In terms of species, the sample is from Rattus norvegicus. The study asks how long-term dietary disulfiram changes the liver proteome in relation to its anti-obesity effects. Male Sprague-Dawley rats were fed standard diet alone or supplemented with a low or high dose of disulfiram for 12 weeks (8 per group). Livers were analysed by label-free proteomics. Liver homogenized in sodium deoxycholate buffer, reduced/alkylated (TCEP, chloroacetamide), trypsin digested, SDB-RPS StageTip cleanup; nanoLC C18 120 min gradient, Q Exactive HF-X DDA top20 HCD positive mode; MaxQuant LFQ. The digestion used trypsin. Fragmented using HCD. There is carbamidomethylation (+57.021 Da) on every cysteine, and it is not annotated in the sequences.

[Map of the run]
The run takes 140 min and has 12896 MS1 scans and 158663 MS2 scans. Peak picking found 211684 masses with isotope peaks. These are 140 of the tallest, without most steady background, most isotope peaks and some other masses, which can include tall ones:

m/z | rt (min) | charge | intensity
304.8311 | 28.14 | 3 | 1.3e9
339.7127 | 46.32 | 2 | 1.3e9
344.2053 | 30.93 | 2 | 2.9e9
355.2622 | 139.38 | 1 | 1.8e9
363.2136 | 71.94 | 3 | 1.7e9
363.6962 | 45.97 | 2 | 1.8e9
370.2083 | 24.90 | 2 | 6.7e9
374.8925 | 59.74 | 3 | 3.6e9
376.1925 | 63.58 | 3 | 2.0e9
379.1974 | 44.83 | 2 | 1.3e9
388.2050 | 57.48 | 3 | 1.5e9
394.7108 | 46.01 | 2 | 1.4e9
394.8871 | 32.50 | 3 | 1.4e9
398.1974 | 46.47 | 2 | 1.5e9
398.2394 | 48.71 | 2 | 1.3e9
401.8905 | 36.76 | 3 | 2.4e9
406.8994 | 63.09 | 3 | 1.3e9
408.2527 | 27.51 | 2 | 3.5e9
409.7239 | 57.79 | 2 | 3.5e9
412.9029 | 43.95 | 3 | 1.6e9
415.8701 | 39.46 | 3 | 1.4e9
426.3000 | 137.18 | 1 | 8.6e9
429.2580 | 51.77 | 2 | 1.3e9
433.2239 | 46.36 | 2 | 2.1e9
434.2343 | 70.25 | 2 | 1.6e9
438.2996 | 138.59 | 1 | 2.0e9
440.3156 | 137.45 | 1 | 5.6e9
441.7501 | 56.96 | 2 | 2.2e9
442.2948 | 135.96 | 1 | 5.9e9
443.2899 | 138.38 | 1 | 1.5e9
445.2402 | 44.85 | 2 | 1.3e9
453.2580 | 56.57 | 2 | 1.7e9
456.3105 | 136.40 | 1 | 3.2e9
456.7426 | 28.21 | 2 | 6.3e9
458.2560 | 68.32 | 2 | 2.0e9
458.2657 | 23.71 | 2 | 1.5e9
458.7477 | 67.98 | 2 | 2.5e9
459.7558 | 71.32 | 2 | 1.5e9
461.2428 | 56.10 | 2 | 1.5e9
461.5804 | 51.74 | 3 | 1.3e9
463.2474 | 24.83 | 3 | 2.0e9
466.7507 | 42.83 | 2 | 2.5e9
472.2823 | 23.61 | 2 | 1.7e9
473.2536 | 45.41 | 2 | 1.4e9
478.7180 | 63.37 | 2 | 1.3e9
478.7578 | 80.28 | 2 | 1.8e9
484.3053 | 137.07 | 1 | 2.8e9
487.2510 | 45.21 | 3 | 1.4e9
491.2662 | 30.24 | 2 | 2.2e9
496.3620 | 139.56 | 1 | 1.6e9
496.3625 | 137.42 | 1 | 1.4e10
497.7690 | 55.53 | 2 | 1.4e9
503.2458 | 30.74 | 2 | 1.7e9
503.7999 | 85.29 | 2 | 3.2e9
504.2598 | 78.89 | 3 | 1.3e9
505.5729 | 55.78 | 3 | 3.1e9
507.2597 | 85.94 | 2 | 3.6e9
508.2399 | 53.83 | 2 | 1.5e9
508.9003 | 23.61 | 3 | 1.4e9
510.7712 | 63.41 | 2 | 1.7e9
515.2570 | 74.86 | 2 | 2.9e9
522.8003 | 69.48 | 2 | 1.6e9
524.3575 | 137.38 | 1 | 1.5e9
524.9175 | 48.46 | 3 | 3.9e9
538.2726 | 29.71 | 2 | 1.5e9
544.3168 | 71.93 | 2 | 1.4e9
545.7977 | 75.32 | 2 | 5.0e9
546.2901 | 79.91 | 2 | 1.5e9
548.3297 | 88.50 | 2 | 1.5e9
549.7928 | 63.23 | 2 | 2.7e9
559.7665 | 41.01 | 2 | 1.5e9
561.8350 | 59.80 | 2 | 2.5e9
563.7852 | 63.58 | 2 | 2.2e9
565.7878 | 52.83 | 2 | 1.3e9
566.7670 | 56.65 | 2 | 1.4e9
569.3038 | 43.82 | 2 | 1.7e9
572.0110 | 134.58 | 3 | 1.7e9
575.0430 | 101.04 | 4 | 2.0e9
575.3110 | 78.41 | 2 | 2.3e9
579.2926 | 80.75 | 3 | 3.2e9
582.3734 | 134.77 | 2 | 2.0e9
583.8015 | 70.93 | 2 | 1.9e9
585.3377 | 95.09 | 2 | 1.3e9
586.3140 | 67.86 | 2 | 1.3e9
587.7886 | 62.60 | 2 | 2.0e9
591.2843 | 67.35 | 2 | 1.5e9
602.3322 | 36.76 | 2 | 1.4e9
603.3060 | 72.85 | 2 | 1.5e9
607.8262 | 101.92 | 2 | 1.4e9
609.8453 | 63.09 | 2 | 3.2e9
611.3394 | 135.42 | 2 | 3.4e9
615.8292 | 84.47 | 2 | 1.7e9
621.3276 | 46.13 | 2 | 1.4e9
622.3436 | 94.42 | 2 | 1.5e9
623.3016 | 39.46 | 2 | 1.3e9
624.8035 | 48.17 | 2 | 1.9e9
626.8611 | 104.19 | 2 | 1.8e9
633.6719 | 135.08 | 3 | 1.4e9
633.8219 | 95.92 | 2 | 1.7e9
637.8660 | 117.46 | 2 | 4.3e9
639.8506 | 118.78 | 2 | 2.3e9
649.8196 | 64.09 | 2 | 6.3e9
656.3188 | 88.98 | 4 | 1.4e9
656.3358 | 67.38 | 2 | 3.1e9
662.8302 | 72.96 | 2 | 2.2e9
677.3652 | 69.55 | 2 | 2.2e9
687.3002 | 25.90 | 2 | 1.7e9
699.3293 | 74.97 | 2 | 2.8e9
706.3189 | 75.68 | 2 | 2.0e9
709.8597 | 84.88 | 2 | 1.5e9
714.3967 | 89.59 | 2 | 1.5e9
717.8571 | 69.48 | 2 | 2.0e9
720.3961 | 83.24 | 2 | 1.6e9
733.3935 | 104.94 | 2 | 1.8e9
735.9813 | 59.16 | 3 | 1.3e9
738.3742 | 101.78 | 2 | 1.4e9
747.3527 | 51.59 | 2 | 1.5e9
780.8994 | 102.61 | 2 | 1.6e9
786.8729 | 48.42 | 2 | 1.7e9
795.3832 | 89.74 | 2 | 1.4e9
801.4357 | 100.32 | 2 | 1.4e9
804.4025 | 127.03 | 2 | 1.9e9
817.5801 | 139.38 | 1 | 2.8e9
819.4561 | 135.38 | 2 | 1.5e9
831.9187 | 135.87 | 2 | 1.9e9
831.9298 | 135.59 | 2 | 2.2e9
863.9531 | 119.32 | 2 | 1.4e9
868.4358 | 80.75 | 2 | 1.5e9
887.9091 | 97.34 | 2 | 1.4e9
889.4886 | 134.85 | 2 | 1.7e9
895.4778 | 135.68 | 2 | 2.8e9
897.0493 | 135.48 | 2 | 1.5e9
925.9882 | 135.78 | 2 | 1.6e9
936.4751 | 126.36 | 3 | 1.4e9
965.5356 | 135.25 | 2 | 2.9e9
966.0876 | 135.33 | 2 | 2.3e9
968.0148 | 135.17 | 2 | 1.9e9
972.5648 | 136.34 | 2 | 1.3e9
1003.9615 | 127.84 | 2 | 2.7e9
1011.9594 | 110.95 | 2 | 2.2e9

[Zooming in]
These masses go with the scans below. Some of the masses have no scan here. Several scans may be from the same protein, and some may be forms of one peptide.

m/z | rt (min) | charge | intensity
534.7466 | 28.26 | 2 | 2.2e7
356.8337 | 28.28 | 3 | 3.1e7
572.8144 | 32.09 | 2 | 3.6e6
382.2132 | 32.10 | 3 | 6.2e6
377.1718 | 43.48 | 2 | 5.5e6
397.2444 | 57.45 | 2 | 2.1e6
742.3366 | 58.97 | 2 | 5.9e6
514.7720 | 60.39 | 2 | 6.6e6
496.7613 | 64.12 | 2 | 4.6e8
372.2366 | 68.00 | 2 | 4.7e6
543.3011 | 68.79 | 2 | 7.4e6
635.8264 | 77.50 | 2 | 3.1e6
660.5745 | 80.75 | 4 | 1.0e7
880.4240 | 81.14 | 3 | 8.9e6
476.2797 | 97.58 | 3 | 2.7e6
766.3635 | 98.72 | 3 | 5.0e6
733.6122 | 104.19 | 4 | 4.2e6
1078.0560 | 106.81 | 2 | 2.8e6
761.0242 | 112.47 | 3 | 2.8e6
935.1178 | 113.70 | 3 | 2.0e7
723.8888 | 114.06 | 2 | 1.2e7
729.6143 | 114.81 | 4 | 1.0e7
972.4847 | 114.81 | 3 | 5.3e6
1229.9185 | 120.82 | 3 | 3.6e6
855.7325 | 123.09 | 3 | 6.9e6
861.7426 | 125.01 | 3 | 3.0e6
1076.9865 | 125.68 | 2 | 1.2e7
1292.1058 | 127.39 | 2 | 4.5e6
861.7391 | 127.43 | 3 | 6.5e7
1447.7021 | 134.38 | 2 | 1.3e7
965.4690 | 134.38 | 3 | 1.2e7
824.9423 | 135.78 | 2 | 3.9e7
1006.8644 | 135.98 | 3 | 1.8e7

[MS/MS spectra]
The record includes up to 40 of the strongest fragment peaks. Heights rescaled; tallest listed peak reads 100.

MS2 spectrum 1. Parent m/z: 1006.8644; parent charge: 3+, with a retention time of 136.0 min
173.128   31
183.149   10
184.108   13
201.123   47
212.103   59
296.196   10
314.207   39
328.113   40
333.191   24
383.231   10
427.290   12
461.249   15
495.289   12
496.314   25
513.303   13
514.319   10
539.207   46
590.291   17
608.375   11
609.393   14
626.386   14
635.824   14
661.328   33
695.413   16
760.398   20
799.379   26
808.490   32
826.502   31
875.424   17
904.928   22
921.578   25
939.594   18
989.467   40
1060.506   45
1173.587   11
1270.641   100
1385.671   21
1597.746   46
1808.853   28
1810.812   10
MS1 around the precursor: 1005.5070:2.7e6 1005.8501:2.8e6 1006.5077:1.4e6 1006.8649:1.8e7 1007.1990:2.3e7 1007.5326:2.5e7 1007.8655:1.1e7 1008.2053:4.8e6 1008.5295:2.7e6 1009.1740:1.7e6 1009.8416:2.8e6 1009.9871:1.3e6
Fragment matches: 333.19 y2, 461.25 y3, 590.29 y4, 661.33 y5, 760.40 y6, 875.42 y7, 989.47 y8, 1060.51 y9, 1173.59 y10, 1270.64 y11, 635.82 y11++, 1385.67 y12, 1597.75 y14, 799.38 y14++, 1808.85 y16, 904.93 y16++, 201.12 b2, 314.21 b3, 427.29 b4, 514.32 b5, 826.50 b8, 939.59 b9, 296.20 b3-H2O, 496.31 b5-H2O, 609.39 b6-H2O, 808.49 b8-H2O, 921.58 b9-H2O, 173.13 a2, 184.11 int PN-CO, 212.10 int PN, 328.11 int PDD, 539.21 int PNPDD
Shortlist:
  TVLLSIQALLSAPNPDDPLANDVAEQWK (0.99)

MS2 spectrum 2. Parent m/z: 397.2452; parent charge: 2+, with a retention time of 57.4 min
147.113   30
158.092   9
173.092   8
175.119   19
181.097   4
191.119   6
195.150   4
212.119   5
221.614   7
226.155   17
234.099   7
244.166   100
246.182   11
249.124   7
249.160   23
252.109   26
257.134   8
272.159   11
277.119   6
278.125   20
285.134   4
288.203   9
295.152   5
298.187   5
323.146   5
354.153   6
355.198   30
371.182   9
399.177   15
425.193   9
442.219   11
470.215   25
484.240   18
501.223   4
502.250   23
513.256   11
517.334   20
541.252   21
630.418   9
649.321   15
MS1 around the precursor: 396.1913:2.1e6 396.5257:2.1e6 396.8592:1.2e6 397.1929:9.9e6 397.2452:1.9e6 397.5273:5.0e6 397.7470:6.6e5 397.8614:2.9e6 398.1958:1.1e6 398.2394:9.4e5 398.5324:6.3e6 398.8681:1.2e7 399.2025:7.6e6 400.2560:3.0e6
Fragment matches: 147.11 y1, 246.18 y2, 517.33 y5, 630.42 y6, 249.16 a2
Shortlist:
  YLTAVVK (0.98)
Probably co-isolated: GGHFAAFEEPK, 3+, precursor 397.19. Ions: 244.17 y2, 252.11 b3, 399.18 b4, 470.22 b5, 502.25 y4, 541.25 b6, 649.32 y5

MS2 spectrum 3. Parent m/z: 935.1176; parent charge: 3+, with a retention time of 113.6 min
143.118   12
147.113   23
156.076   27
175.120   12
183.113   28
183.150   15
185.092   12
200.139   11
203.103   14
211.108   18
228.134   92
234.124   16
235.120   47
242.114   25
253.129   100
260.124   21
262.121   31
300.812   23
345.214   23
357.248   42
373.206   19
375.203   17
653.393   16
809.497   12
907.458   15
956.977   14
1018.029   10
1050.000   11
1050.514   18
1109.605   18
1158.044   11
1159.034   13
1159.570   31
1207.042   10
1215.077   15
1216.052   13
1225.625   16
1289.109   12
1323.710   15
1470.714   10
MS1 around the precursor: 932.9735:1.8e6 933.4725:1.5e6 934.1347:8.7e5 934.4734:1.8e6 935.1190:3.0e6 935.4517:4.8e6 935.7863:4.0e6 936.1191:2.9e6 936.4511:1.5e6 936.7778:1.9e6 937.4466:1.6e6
Fragment matches: 147.11 y1, 357.25 y3, 653.39 y6, 809.50 y7, 1109.61 y9, 1323.71 y11, 956.98 y16++, 1050.00 y18++, 1158.04 y20++, 1215.08 y21++, 228.13 b2, 375.20 b3, 211.11 b2-NH3, 200.14 a2
Shortlist:
  LNFNSEGEAEELM[Oxidation]VDNWRPAQPLK (0.90)

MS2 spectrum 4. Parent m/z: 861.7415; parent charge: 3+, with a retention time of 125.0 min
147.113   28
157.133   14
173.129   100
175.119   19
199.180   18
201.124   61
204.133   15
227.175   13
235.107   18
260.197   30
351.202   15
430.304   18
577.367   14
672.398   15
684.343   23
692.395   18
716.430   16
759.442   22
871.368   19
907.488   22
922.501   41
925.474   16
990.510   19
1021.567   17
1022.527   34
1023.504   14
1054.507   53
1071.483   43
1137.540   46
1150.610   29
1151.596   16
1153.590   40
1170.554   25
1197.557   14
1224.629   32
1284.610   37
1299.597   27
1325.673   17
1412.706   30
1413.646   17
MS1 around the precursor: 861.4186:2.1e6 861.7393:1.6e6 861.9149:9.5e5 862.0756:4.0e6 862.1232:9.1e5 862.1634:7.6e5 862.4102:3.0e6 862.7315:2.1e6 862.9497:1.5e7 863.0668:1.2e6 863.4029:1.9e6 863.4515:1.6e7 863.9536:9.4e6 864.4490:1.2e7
Fragment matches: 147.11 y1, 260.20 y2, 430.30 y4, 577.37 y5, 692.40 y6, 907.49 y8, 1022.53 y9, 1137.54 y10, 1284.61 y11, 1413.65 y12, 201.12 b2, 1071.48 b10, 1170.55 b11, 1299.60 b12, 173.13 a2, 235.11 int SF
Shortlist:
  SIVNN[Deamidated]GHSFNVEFDDSQDFAVLK (0.65)
  SIVN[Deamidated]NGHSFNVEFDDSQDFAVLK (0.15)
  SIVNNGHSFN[Deamidated]VEFDDSQDFAVLK (0.15)

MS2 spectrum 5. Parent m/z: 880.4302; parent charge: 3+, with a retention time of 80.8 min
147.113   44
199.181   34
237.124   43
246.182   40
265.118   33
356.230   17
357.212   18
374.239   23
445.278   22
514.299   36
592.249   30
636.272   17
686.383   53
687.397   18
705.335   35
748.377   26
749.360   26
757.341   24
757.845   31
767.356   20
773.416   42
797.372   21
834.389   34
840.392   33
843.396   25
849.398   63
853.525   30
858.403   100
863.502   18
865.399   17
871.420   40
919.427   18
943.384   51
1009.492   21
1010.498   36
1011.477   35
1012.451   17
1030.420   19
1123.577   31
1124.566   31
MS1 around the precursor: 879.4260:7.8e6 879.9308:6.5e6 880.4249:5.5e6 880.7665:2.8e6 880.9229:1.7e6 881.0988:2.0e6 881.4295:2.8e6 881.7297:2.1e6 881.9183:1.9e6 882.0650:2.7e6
Fragment matches: 147.11 y1, 849.40 b15++, 757.34 y15-NH3++, 840.39 b15-H2O++, 199.18 a2, 757.85 y15-NH3++ M+1
Shortlist:
  LIQFHFHWGSSDGQGSEHTVNKK (0.60)

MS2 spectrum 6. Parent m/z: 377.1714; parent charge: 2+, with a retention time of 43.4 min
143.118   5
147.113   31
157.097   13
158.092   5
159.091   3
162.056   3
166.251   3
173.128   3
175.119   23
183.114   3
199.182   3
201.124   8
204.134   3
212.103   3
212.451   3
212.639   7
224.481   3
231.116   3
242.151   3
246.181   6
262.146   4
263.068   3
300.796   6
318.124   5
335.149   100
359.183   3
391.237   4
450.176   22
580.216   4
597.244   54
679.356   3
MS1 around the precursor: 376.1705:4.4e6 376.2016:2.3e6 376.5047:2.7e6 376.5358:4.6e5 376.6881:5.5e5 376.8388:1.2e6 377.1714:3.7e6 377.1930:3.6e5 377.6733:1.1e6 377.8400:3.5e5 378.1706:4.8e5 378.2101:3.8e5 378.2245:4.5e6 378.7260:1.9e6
Fragment matches: no ion series assigned
Shortlist: none found

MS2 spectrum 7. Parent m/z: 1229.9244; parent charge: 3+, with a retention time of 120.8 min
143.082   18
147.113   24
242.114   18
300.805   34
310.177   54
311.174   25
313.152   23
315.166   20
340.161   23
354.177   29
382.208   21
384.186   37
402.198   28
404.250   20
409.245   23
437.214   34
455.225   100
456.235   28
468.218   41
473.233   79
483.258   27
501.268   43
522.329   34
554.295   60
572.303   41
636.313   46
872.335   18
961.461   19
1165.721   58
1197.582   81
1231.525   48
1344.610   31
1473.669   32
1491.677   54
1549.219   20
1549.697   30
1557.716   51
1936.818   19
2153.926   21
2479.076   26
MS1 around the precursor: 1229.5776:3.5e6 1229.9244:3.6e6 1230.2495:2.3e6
Fragment matches: no ion series assigned
Shortlist: unidentified

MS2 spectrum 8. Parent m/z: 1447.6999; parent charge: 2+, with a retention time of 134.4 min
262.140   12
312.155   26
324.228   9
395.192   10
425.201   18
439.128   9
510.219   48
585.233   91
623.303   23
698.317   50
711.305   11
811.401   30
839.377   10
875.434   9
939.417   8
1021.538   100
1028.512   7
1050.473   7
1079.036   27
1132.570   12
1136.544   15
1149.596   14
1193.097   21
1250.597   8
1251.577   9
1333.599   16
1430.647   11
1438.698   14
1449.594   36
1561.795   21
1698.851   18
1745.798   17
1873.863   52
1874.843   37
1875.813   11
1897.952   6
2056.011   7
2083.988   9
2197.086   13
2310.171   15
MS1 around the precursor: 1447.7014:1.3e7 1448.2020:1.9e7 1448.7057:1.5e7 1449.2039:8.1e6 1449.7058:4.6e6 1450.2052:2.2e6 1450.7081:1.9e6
Fragment matches: 262.14 y2, 425.20 y3, 585.23 y4, 698.32 y5, 811.40 y6, 1021.54 y8, 1149.60 y9, 1561.80 y13, 1698.85 y14, 1897.95 y16, 2056.01 y18, 1028.51 y18++, 1079.04 y19++, 1136.54 y20++, 1193.10 y21++, 1250.60 y22++, 395.19 b4, 510.22 b5, 623.30 b6, 839.38 b8, 1333.60 b13, 1745.80 b17, 1873.86 b18, 2083.99 b20, 2197.09 b21, 2310.17 b22, 1132.57 y9-NH3, 1050.47 b11-H2O, 1438.70 precursor-H2O++, 312.16 int PVD, 324.23 int PLL, 439.13 int CYD
Shortlist:
  [Gln->pyro-Glu]-QSPVDIDTGTAQHDPSLQPLLICYDK (0.99)

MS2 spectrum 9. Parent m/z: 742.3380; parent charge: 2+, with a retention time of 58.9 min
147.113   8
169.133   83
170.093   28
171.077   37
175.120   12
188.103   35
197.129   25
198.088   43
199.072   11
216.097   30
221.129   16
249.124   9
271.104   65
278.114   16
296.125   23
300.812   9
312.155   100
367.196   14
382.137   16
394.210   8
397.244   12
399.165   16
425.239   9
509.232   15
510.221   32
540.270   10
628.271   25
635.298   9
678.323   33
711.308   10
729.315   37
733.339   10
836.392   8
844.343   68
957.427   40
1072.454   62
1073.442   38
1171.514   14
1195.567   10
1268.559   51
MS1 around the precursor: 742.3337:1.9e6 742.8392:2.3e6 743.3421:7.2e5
Fragment matches: 271.10 y2, 399.17 y3, 628.27 y6, 729.32 y7, 844.34 y8, 957.43 y9, 1072.45 y10, 1171.51 y11, 216.10 b2, 382.14 y3-NH3, 711.31 y7-H2O, 198.09 b2-H2O, 199.07 b2-NH3, 296.13 b3-NH3, 394.21 b4-H2O, 509.23 b5-H2O, 510.22 b5-NH3, 1195.57 b12-H2O, 188.10 a2, 169.13 int PV-CO, 197.13 int PV, 312.16 int PVD, 425.24 int PVDI
Shortlist:
  QSPVDIDTGTAQHD (0.99)

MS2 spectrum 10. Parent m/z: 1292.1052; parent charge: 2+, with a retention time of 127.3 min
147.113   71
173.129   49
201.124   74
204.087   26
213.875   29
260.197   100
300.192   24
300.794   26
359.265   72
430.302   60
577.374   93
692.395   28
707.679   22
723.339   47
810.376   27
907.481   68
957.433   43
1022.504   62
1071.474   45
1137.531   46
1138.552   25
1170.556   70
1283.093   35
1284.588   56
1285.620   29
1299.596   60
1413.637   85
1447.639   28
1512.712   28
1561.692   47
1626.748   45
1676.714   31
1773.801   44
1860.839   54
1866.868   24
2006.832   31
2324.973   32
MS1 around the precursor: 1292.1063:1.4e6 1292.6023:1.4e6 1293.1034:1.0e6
Fragment matches: 147.11 y1, 260.20 y2, 359.27 y3, 430.30 y4, 577.37 y5, 692.40 y6, 907.48 y8, 1022.50 y9, 1137.53 y10, 1284.59 y11, 1413.64 y12, 1512.71 y13, 1626.75 y14, 1773.80 y15, 1860.84 y16, 201.12 b2, 300.19 b3, 723.34 b7, 810.38 b8, 957.43 b9, 1071.47 b10, 1170.56 b11, 1299.60 b12, 1561.69 b14, 1676.71 b15, 2006.83 b18, 173.13 a2, 1283.09 precursor-H2O++
Shortlist:
  SIVNN[Deamidated]GHSFNVEFDDSQDFAVLK (0.85)
  SIVN[Deamidated]NGHSFNVEFDDSQDFAVLK (0.10)

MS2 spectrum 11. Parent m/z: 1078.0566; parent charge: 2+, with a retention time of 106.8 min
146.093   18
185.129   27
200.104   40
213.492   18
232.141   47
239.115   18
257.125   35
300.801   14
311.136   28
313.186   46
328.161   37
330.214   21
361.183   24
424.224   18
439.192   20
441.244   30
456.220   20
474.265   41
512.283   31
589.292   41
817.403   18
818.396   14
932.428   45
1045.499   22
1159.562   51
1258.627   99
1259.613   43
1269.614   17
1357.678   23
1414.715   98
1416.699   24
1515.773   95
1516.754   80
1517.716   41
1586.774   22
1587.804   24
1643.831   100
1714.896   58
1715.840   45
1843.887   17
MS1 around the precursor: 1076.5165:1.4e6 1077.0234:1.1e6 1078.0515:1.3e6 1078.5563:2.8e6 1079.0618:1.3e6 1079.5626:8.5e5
Fragment matches: 232.14 y2, 361.18 y3, 474.27 y4, 589.29 y5, 817.40 y7, 932.43 y8, 1045.50 y9, 1159.56 y10, 1258.63 y11, 1357.68 y12, 1414.72 y13, 1515.77 y14, 1643.83 y16, 185.13 b2, 313.19 b3, 441.24 b4, 512.28 b5, 424.22 b4-NH3, 200.10 int AQ, 257.13 int QQ, 328.16 int AQQ
Shortlist:
  LAQQAGATGVVNIDEVDLEGR (0.99)

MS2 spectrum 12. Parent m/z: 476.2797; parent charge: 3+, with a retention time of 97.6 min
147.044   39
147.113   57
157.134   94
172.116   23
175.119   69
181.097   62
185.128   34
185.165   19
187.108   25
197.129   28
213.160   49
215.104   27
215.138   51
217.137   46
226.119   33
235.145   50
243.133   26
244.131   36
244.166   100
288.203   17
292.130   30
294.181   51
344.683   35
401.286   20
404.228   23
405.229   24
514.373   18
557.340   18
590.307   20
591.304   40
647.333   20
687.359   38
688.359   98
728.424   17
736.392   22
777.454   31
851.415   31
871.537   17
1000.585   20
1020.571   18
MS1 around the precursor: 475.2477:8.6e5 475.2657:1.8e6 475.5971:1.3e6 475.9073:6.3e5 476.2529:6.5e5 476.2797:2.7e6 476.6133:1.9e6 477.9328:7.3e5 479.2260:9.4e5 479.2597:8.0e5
Fragment matches: 175.12 y1, 288.20 y2, 401.29 y3, 514.37 y4, 871.54 y7, 1000.59 y8, 557.34 y9++, 185.13 b2, 157.13 a2
Shortlist:
  ALELENDKLLLR (0.99)

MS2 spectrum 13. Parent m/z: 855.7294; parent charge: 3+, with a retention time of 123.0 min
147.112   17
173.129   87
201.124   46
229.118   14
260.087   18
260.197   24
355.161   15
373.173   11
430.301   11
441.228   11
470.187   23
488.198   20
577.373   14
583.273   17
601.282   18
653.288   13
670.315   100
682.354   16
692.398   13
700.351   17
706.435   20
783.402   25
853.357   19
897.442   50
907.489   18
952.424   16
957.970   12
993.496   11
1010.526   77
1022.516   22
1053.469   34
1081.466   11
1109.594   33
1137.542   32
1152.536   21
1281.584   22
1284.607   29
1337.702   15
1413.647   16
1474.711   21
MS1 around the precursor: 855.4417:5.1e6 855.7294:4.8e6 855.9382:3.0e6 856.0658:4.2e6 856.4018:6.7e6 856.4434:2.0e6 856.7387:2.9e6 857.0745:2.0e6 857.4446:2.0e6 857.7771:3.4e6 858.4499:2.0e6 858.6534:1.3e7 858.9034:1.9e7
Fragment matches: 147.11 y1, 260.20 y2, 430.30 y4, 577.37 y5, 692.40 y6, 907.49 y8, 1022.52 y9, 1137.54 y10, 1284.61 y11, 1413.65 y12, 201.12 b2, 1053.47 b10, 1152.54 b11, 1281.58 b12, 173.13 a2, 229.12 int VE
Shortlist:
  SIVN[Ammonia-loss]NGHSFNVEFDDSQDFAVLK (0.10)
  SIVNN[Ammonia-loss]GHSFNVEFDDSQDFAVLK (0.10)
  SIVNNGHSFN[Ammonia-loss]VEFDDSQDFAVLK (0.10)

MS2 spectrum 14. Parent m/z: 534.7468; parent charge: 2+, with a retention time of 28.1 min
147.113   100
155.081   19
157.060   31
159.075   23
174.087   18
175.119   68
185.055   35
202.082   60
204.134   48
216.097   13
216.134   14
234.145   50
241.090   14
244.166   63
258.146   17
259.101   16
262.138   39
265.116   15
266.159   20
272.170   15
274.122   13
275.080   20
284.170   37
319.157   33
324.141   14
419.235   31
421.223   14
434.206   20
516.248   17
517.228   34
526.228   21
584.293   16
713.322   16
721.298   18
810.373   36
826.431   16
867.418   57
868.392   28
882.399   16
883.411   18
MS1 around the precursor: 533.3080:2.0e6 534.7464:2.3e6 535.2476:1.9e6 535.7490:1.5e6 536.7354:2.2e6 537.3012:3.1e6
Fragment matches: 147.11 y1, 284.17 y2, 584.29 y4, 867.42 y7, 434.21 y7++, 202.08 b2, 259.10 b3, 266.16 y2-H2O, 185.06 b2-NH3, 241.09 b3-H2O, 174.09 a2, 526.23 precursor-NH3++
Shortlist:
  SNGPENWHK (0.99)

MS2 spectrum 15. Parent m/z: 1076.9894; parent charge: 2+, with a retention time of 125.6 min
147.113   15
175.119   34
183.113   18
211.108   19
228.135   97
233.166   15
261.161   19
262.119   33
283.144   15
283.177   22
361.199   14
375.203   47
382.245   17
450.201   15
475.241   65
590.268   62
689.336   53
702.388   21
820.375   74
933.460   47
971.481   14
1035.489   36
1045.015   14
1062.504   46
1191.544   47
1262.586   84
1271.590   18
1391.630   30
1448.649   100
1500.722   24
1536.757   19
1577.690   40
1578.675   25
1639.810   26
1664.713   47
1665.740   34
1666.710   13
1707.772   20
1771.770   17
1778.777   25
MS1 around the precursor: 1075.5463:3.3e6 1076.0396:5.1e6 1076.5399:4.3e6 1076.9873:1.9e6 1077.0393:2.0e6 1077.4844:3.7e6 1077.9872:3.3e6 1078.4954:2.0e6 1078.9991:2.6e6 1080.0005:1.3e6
Fragment matches: 175.12 y1, 361.20 y2, 475.24 y3, 590.27 y4, 689.34 y5, 820.38 y6, 933.46 y7, 1062.50 y8, 1191.54 y9, 1262.59 y10, 1391.63 y11, 1448.65 y12, 1577.69 y13, 1664.71 y14, 1778.78 y15, 228.14 b2, 375.20 b3, 211.11 b2-NH3, 262.12 int NF
Shortlist:
  LNFNSEGEAEELMVDNWR (0.99)

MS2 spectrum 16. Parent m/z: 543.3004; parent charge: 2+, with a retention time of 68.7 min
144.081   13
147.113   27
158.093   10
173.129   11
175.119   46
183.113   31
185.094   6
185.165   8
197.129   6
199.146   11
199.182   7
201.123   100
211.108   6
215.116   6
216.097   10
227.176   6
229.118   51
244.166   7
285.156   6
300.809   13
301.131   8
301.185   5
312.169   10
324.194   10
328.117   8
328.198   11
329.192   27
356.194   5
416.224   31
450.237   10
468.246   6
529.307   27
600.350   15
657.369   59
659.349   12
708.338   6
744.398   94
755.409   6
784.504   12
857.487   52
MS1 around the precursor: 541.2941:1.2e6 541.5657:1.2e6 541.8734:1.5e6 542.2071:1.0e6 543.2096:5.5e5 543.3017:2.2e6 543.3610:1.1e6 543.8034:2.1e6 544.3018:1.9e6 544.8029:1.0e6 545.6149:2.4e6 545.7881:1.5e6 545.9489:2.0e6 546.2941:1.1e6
Fragment matches: 175.12 y1, 329.19 y3, 416.22 y4, 529.31 y5, 600.35 y6, 657.37 y7, 744.40 y8, 857.49 y9, 229.12 b2, 158.09 y1-NH3, 215.12 y2-NH3, 312.17 y3-NH3, 211.11 b2-H2O, 324.19 b3-H2O, 468.25 b5-H2O, 201.12 a2, 216.10 int SGA
Shortlist:
  EVLSGALSPGR (0.99)

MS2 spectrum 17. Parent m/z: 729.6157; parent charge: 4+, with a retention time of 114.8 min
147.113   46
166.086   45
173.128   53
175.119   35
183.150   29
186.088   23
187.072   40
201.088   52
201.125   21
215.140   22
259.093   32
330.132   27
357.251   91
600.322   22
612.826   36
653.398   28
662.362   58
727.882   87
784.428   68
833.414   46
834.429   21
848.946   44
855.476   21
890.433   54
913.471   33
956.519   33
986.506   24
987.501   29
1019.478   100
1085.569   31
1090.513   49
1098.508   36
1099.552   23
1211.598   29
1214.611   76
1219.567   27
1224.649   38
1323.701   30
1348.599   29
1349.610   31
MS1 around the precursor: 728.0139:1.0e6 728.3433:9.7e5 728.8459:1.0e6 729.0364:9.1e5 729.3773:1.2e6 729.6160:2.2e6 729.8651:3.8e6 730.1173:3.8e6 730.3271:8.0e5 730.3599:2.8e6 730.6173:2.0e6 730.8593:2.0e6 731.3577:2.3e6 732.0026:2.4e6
Relative to scan 3, this peptide measures about 112.10 Da heavier. Recurring here: that scan's y1, y3, y6 and y11.
Fragment matches: 147.11 y1, 357.25 y3, 653.40 y6, 1224.65 y10, 612.83 y10++, 1323.70 y11, 662.36 y11++, 727.88 y12++, 784.43 y13++, 848.95 y14++, 913.47 y15++, 833.41 b7, 890.43 b8, 1019.48 b9, 1090.51 b10, 1219.57 b11, 1348.60 b12, 600.32 b5-NH3, 187.07 int EG, 201.09 int EA, 259.09 int EE, 330.13 int EAE, 1349.61 b12 M+1
Shortlist:
  KLNFNSEGEAEELMVDNWRPAQPLK (0.99)

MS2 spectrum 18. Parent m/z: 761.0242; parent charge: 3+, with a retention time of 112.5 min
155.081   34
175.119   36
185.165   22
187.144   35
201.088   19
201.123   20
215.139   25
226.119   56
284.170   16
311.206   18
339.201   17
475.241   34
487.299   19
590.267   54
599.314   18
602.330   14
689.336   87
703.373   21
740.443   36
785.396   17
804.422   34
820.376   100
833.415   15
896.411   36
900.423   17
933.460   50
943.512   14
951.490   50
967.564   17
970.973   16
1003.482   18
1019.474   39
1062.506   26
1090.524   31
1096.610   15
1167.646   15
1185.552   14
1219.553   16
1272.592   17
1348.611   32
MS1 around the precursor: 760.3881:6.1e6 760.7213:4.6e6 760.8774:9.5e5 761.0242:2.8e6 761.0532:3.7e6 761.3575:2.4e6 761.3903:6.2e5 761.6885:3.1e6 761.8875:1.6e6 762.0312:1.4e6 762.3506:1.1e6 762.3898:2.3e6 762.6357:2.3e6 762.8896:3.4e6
Relative to scan 15, this peptide measures about 128.09 Da heavier. Recurring here: that scan's y1, y3, y4, y5, y6, y7 and y8.
Fragment matches: 175.12 y1, 475.24 y3, 590.27 y4, 689.34 y5, 820.38 y6, 933.46 y7, 1062.51 y8, 833.42 b7, 1019.47 b9, 1090.52 b10, 1219.55 b11, 1348.61 b12, 339.20 b3-NH3, 201.09 int EA
Shortlist:
  KLNFNSEGEAEELMVDNWR (0.99)

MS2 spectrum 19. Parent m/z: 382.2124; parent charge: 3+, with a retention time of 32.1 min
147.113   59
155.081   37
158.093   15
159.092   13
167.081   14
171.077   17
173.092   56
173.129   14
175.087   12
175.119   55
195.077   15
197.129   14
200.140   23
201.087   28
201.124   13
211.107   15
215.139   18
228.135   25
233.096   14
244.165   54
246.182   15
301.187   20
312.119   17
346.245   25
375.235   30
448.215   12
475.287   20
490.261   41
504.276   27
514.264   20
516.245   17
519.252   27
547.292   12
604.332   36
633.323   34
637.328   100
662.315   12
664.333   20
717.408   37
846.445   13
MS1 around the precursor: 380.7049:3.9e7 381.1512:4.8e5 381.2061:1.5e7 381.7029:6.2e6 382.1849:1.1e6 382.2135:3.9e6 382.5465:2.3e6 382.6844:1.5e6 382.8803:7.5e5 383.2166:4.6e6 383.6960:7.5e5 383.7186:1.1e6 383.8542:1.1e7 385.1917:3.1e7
Fragment matches: 147.11 y1, 346.25 y3, 475.29 y4, 604.33 y5, 717.41 y6, 846.45 y7, 228.14 b2, 211.11 b2-NH3, 200.14 a2
Shortlist:
  VQAELEEAKK (0.99)

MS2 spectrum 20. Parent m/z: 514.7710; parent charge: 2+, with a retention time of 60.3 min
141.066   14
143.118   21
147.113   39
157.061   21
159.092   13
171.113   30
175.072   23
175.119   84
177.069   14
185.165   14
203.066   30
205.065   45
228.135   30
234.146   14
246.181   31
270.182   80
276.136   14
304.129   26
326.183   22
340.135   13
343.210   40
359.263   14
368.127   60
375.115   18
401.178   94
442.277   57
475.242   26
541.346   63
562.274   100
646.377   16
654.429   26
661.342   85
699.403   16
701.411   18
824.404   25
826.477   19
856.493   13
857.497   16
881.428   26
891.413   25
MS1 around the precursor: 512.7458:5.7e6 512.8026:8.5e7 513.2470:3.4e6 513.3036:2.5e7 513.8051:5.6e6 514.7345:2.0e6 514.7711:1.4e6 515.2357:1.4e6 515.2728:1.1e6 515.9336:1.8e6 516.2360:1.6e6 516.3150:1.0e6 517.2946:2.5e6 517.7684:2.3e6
Fragment matches: 175.12 y1, 343.21 y3, 442.28 y4, 541.35 y5, 654.43 y6, 826.48 y8, 203.07 b2, 375.12 b4, 326.18 y3-NH3, 175.07 a2
Shortlist:
  SDGDLVVPAR (0.99)

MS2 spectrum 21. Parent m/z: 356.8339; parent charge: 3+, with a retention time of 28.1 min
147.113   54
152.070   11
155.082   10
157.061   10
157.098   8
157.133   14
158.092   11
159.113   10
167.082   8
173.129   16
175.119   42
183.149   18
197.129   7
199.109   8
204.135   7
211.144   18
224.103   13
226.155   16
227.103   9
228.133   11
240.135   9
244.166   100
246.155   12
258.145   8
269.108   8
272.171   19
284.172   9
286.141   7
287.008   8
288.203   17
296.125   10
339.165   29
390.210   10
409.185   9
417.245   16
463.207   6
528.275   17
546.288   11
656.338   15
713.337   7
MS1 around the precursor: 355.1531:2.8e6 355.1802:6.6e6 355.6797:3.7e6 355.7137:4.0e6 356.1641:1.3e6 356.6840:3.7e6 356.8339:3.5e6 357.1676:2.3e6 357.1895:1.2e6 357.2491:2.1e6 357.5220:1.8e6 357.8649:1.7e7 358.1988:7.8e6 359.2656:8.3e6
Fragment matches: 147.11 y1, 284.17 y2, 713.34 y5
Shortlist:
  SNGPENWHK (0.90)

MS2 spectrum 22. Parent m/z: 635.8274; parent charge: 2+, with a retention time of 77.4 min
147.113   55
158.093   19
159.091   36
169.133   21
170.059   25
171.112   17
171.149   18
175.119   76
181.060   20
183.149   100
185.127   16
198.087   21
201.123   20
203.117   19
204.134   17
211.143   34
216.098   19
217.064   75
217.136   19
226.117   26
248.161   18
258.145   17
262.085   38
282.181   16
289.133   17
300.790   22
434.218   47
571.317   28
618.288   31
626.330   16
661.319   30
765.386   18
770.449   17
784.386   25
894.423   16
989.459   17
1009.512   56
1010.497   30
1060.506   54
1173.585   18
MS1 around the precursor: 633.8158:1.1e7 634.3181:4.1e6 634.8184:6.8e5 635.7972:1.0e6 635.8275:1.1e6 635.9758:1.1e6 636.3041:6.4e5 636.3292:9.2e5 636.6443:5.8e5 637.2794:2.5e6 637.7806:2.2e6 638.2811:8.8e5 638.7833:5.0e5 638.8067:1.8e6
Against scan 1, the neutral mass is about 1747.93 Da lighter. Shared peaks include that scan's y5, y8, y9 and y10.
Fragment matches: 147.11 y1, 661.32 y5, 989.46 y8, 1060.51 y9, 1173.59 y10, 211.14 b2, 282.18 b3, 183.15 a2, 159.09 imm W
Shortlist:
  PLANDVAEQWK (0.98)

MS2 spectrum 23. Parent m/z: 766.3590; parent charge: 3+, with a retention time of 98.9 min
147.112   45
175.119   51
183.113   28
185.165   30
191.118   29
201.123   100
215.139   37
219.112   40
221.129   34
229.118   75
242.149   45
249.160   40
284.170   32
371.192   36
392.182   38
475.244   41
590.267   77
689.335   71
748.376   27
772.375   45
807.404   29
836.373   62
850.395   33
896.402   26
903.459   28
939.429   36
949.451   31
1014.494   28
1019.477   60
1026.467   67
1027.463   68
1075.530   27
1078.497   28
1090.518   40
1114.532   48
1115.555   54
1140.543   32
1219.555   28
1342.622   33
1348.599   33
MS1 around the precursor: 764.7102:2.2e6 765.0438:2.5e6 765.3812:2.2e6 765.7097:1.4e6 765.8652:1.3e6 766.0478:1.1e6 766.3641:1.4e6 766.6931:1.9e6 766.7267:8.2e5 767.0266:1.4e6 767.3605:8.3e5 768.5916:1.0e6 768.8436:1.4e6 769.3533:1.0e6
Relative to scan 18, the neutral mass is about 16.00 Da heavier. The peaks in common include that scan's b9, b10, b11, b12, y1, y3, y4 and y5. Shifted by that mass: scan 18's y6 to 836.37, y7 to 949.45, y8 to 1078.50.
Fragment matches: 175.12 y1, 475.24 y3, 590.27 y4, 689.34 y5, 836.37 y6, 949.45 y7, 1078.50 y8, 1019.48 b9, 1090.52 b10, 1219.56 b11, 1348.60 b12, 772.38 y6-CH4SO, 1014.49 y8-CH4SO
Shortlist:
  KLNFNSEGEAEELM[Oxidation]VDNWR (0.99)

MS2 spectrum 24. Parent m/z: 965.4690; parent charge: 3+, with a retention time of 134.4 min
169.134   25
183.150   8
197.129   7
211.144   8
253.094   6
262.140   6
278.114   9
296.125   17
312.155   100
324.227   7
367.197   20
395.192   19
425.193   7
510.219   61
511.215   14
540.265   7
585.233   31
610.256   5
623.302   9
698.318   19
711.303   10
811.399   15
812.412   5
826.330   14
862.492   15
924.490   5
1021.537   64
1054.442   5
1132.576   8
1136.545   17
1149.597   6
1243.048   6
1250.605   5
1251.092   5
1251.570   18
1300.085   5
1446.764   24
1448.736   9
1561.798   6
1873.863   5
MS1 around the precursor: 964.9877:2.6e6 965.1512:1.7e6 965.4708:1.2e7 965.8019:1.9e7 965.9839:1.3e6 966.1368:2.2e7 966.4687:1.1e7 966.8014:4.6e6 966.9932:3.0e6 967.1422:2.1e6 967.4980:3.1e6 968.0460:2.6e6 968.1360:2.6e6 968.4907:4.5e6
Same neutral mass as scan 8, in a different charge state and at about the same time. Recurring here: scan 8's y4, y5, y6, y8, y9, y13, y20++ and y22++.
Fragment matches: 262.14 y2, 585.23 y4, 698.32 y5, 811.40 y6, 924.49 y7, 1021.54 y8, 1149.60 y9, 1446.76 y12, 1561.80 y13, 1136.55 y20++, 1250.61 y22++, 296.13 b3, 395.19 b4, 510.22 b5, 623.30 b6, 1873.86 b18, 1132.58 y9-NH3, 278.11 b3-H2O, 367.20 a4, 169.13 int PV-CO, 183.15 int PL-CO, 197.13 int PV, 211.14 int PL, 253.09 int HD, 312.16 int PVD, 324.23 int PLL, 540.27 int PVDID
Shortlist:
  [Gln->pyro-Glu]-QSPVDIDTGTAQHDPSLQPLLICYDK (0.99)

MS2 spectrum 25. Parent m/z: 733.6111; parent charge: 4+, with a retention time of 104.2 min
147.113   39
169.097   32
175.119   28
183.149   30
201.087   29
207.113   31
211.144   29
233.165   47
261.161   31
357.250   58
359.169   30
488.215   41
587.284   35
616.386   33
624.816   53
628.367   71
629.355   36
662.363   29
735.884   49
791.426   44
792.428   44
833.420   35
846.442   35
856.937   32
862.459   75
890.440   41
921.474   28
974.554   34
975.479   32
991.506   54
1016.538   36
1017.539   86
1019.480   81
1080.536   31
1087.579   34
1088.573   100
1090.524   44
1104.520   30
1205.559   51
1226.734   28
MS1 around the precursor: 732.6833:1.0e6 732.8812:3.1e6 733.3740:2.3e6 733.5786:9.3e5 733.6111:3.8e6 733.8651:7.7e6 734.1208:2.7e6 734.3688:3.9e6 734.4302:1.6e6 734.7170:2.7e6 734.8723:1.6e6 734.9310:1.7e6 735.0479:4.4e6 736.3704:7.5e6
Against scan 17, this peptide measures about 15.98 Da heavier. Shared peaks include scan 17's b7, b8, b9, b10, y1, y3 and y11++. Shifted by that mass, divided by the ion's charge: scan 17's y12++ to 735.88, y13++ to 792.43, y14++ to 856.94, y15++ to 921.47.
Fragment matches: 147.11 y1, 357.25 y3, 662.36 y11++, 735.88 y12++, 792.43 y13++, 856.94 y14++, 921.47 y15++, 833.42 b7, 890.44 b8, 1019.48 b9, 1090.52 b10
Shortlist:
  KLNFNSEGEAEELM[Oxidation]VDNWRPAQPLK (0.90)

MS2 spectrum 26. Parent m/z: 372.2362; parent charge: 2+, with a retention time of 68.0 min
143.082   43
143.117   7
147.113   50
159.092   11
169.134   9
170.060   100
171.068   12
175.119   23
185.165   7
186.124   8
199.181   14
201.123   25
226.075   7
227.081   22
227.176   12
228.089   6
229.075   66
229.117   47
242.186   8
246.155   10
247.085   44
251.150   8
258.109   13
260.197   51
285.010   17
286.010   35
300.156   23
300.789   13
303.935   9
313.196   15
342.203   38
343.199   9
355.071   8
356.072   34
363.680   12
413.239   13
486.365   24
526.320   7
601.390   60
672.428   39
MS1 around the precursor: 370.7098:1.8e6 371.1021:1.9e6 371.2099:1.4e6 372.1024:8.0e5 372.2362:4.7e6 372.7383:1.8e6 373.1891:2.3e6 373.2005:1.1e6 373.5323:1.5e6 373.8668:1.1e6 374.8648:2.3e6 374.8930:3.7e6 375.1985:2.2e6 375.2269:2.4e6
Fragment matches: 147.11 y1, 260.20 y2, 486.37 y4, 601.39 y5, 672.43 y6, 143.08 b2, 258.11 b3, 242.19 y2-H2O, 300.16 int ADL, 342.20 int DLL, 413.24 int ADLL
Shortlist:
  AADLLLK (0.95)

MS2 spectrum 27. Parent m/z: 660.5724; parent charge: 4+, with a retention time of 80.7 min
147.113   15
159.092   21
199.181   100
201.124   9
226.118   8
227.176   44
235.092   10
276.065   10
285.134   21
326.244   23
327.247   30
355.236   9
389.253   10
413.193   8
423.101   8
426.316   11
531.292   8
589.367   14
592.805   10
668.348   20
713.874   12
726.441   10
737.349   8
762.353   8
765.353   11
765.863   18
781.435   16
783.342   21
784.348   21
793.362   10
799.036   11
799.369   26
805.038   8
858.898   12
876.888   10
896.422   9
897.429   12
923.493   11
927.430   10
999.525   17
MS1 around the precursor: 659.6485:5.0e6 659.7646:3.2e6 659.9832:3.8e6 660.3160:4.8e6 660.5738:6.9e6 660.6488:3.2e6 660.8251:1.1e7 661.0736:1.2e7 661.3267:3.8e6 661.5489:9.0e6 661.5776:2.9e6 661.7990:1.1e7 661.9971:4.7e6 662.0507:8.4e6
Fragment matches: 147.11 y1, 389.25 y3, 589.37 y5, 999.53 y9, 592.81 y11++, 737.35 y14++, 765.86 y15++, 858.90 y16++, 927.43 y17++, 762.35 y20+++, 805.04 y21+++, 227.18 b2, 355.24 b3, 923.49 b7, 199.18 a2, 201.12 int TV, 285.13 int FH, 413.19 int QFH, 159.09 imm W
Shortlist:
  LIQFHFHWGSSDGQGSEHTVNKK (0.99)

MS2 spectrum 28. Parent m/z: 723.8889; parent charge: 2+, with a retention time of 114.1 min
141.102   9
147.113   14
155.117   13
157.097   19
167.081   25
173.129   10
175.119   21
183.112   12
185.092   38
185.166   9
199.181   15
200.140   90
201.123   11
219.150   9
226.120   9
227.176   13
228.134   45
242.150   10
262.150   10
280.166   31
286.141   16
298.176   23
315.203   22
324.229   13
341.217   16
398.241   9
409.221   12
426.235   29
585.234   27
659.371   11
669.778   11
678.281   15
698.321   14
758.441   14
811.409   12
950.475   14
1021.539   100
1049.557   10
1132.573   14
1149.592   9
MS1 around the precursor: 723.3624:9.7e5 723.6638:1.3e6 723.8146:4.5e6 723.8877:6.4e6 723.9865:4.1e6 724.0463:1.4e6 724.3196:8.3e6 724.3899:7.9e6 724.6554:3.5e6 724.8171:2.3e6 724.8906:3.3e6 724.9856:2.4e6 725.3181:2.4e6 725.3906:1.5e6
Compared with scan 24, the neutral mass is about 1447.62 Da lighter. The peaks in common include scan 24's y4, y5, y6, y8 and y9. Shifted by that mass: that scan's b18 to 426.24 (b4 here).
Fragment matches: 147.11 y1, 585.23 y4, 698.32 y5, 811.41 y6, 1021.54 y8, 1149.59 y9, 185.09 b2, 298.18 b3, 426.24 b4, 1132.57 y9-NH3, 167.08 b2-H2O, 280.17 b3-H2O, 157.10 a2, 398.24 a4, 173.13 int SL-CO, 183.11 int SL-H2O, 199.18 int LL-CO, 201.12 int SL, 226.12 int QP, 227.18 int LL, 242.15 int LQ, 324.23 int PLL
Shortlist:
  PSLQPLLICYDK (0.99)

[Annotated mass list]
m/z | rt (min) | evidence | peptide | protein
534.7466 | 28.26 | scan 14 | SNGPENWHK | Ca2
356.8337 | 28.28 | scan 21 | SNGPENWHK | Ca2
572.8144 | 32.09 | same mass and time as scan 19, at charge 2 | VQAELEEAKK | Lmnb2
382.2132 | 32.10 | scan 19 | VQAELEEAKK | Lmnb2
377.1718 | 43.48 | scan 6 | unknown | -
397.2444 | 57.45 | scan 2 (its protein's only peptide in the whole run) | YLTAVVK | Cyba (rests on one peptide)
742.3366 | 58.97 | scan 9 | QSPVDIDTGTAQHD | Ca2
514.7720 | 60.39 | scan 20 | SDGDLVVPAR | Mmaa
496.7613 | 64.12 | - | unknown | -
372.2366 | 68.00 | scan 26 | AADLLLK | Mmaa
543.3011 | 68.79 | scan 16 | EVLSGALSPGR | Mmaa
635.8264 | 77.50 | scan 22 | PLANDVAEQWK | Ube2n
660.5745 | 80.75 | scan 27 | LIQFHFHWGSSDGQGSEHTVNKK | Ca2
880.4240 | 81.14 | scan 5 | LIQFHFHWGSSDGQGSEHTVNKK (uncertain) | Ca2, if the peptide is right
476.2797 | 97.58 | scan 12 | ALELENDKLLLR | Lmnb2
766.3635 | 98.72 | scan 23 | KLNFNSEGEAEELM[Oxidation]VDNWR | Ca2
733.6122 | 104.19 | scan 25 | KLNFNSEGEAEELM[Oxidation]VDNWRPAQPLK | Ca2
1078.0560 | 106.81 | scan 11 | LAQQAGATGVVNIDEVDLEGR | Lmnb2
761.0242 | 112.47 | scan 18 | KLNFNSEGEAEELMVDNWR | Ca2
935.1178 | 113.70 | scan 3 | LNFNSEGEAEELM[Oxidation]VDNWRPAQPLK | Ca2
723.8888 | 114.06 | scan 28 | PSLQPLLICYDK | Ca2
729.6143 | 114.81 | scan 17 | KLNFNSEGEAEELMVDNWRPAQPLK | Ca2
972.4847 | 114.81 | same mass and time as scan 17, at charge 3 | KLNFNSEGEAEELMVDNWRPAQPLK | Ca2
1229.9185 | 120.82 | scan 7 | unknown | -
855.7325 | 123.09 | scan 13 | SIVN[Ammonia-loss]NGHSFNVEFDDSQDFAVLK (only a guess) | Ca2, if the peptide is right
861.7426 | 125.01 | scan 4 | SIVNN[Deamidated]GHSFNVEFDDSQDFAVLK (site uncertain) | Ca2
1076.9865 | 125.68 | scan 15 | LNFNSEGEAEELMVDNWR | Ca2
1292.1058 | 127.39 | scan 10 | SIVNN[Deamidated]GHSFNVEFDDSQDFAVLK (site uncertain) | Ca2
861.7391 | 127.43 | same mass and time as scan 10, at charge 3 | SIVNN[Deamidated]GHSFNVEFDDSQDFAVLK (site uncertain) | Ca2
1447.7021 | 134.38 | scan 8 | [Gln->pyro-Glu]-QSPVDIDTGTAQHDPSLQPLLICYDK | Ca2
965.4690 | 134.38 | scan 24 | [Gln->pyro-Glu]-QSPVDIDTGTAQHDPSLQPLLICYDK | Ca2
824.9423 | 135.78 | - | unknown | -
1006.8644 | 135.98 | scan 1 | TVLLSIQALLSAPNPDDPLANDVAEQWK | Ube2n

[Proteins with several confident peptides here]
- Scans 1 and 22: 2 peptides of Ubiquitin-conjugating enzyme E2 N (Ube2n, Q9EQX9). These scans cover residues 103-130 of its 152 residues.
- Scans 3, 4, 8, 9, 10, 14, 15, 17, 18, 21, 23, 24, 25, 27 and 28: 10 peptides of Carbonic anhydrase 2 (Ca2, P27139). These scans cover residues 10-18, 28-53, 58-80, 90-112 and 227-251 of its 260 residues. Scans 5 and 13 may belong here too.
- Scans 11, 12 and 19: 3 peptides of Lamin B2 (Lmnb2, A0A8I5ZMS1). These scans cover residues 62-73, 120-129 and 460-480 of its 585 residues.
- Scans 16, 20 and 26: 3 peptides of Metabolism of cobalamin associated A (Mmaa, A0ABK0LT57). These scans cover residues 288-297 and 402-419 of its 425 residues.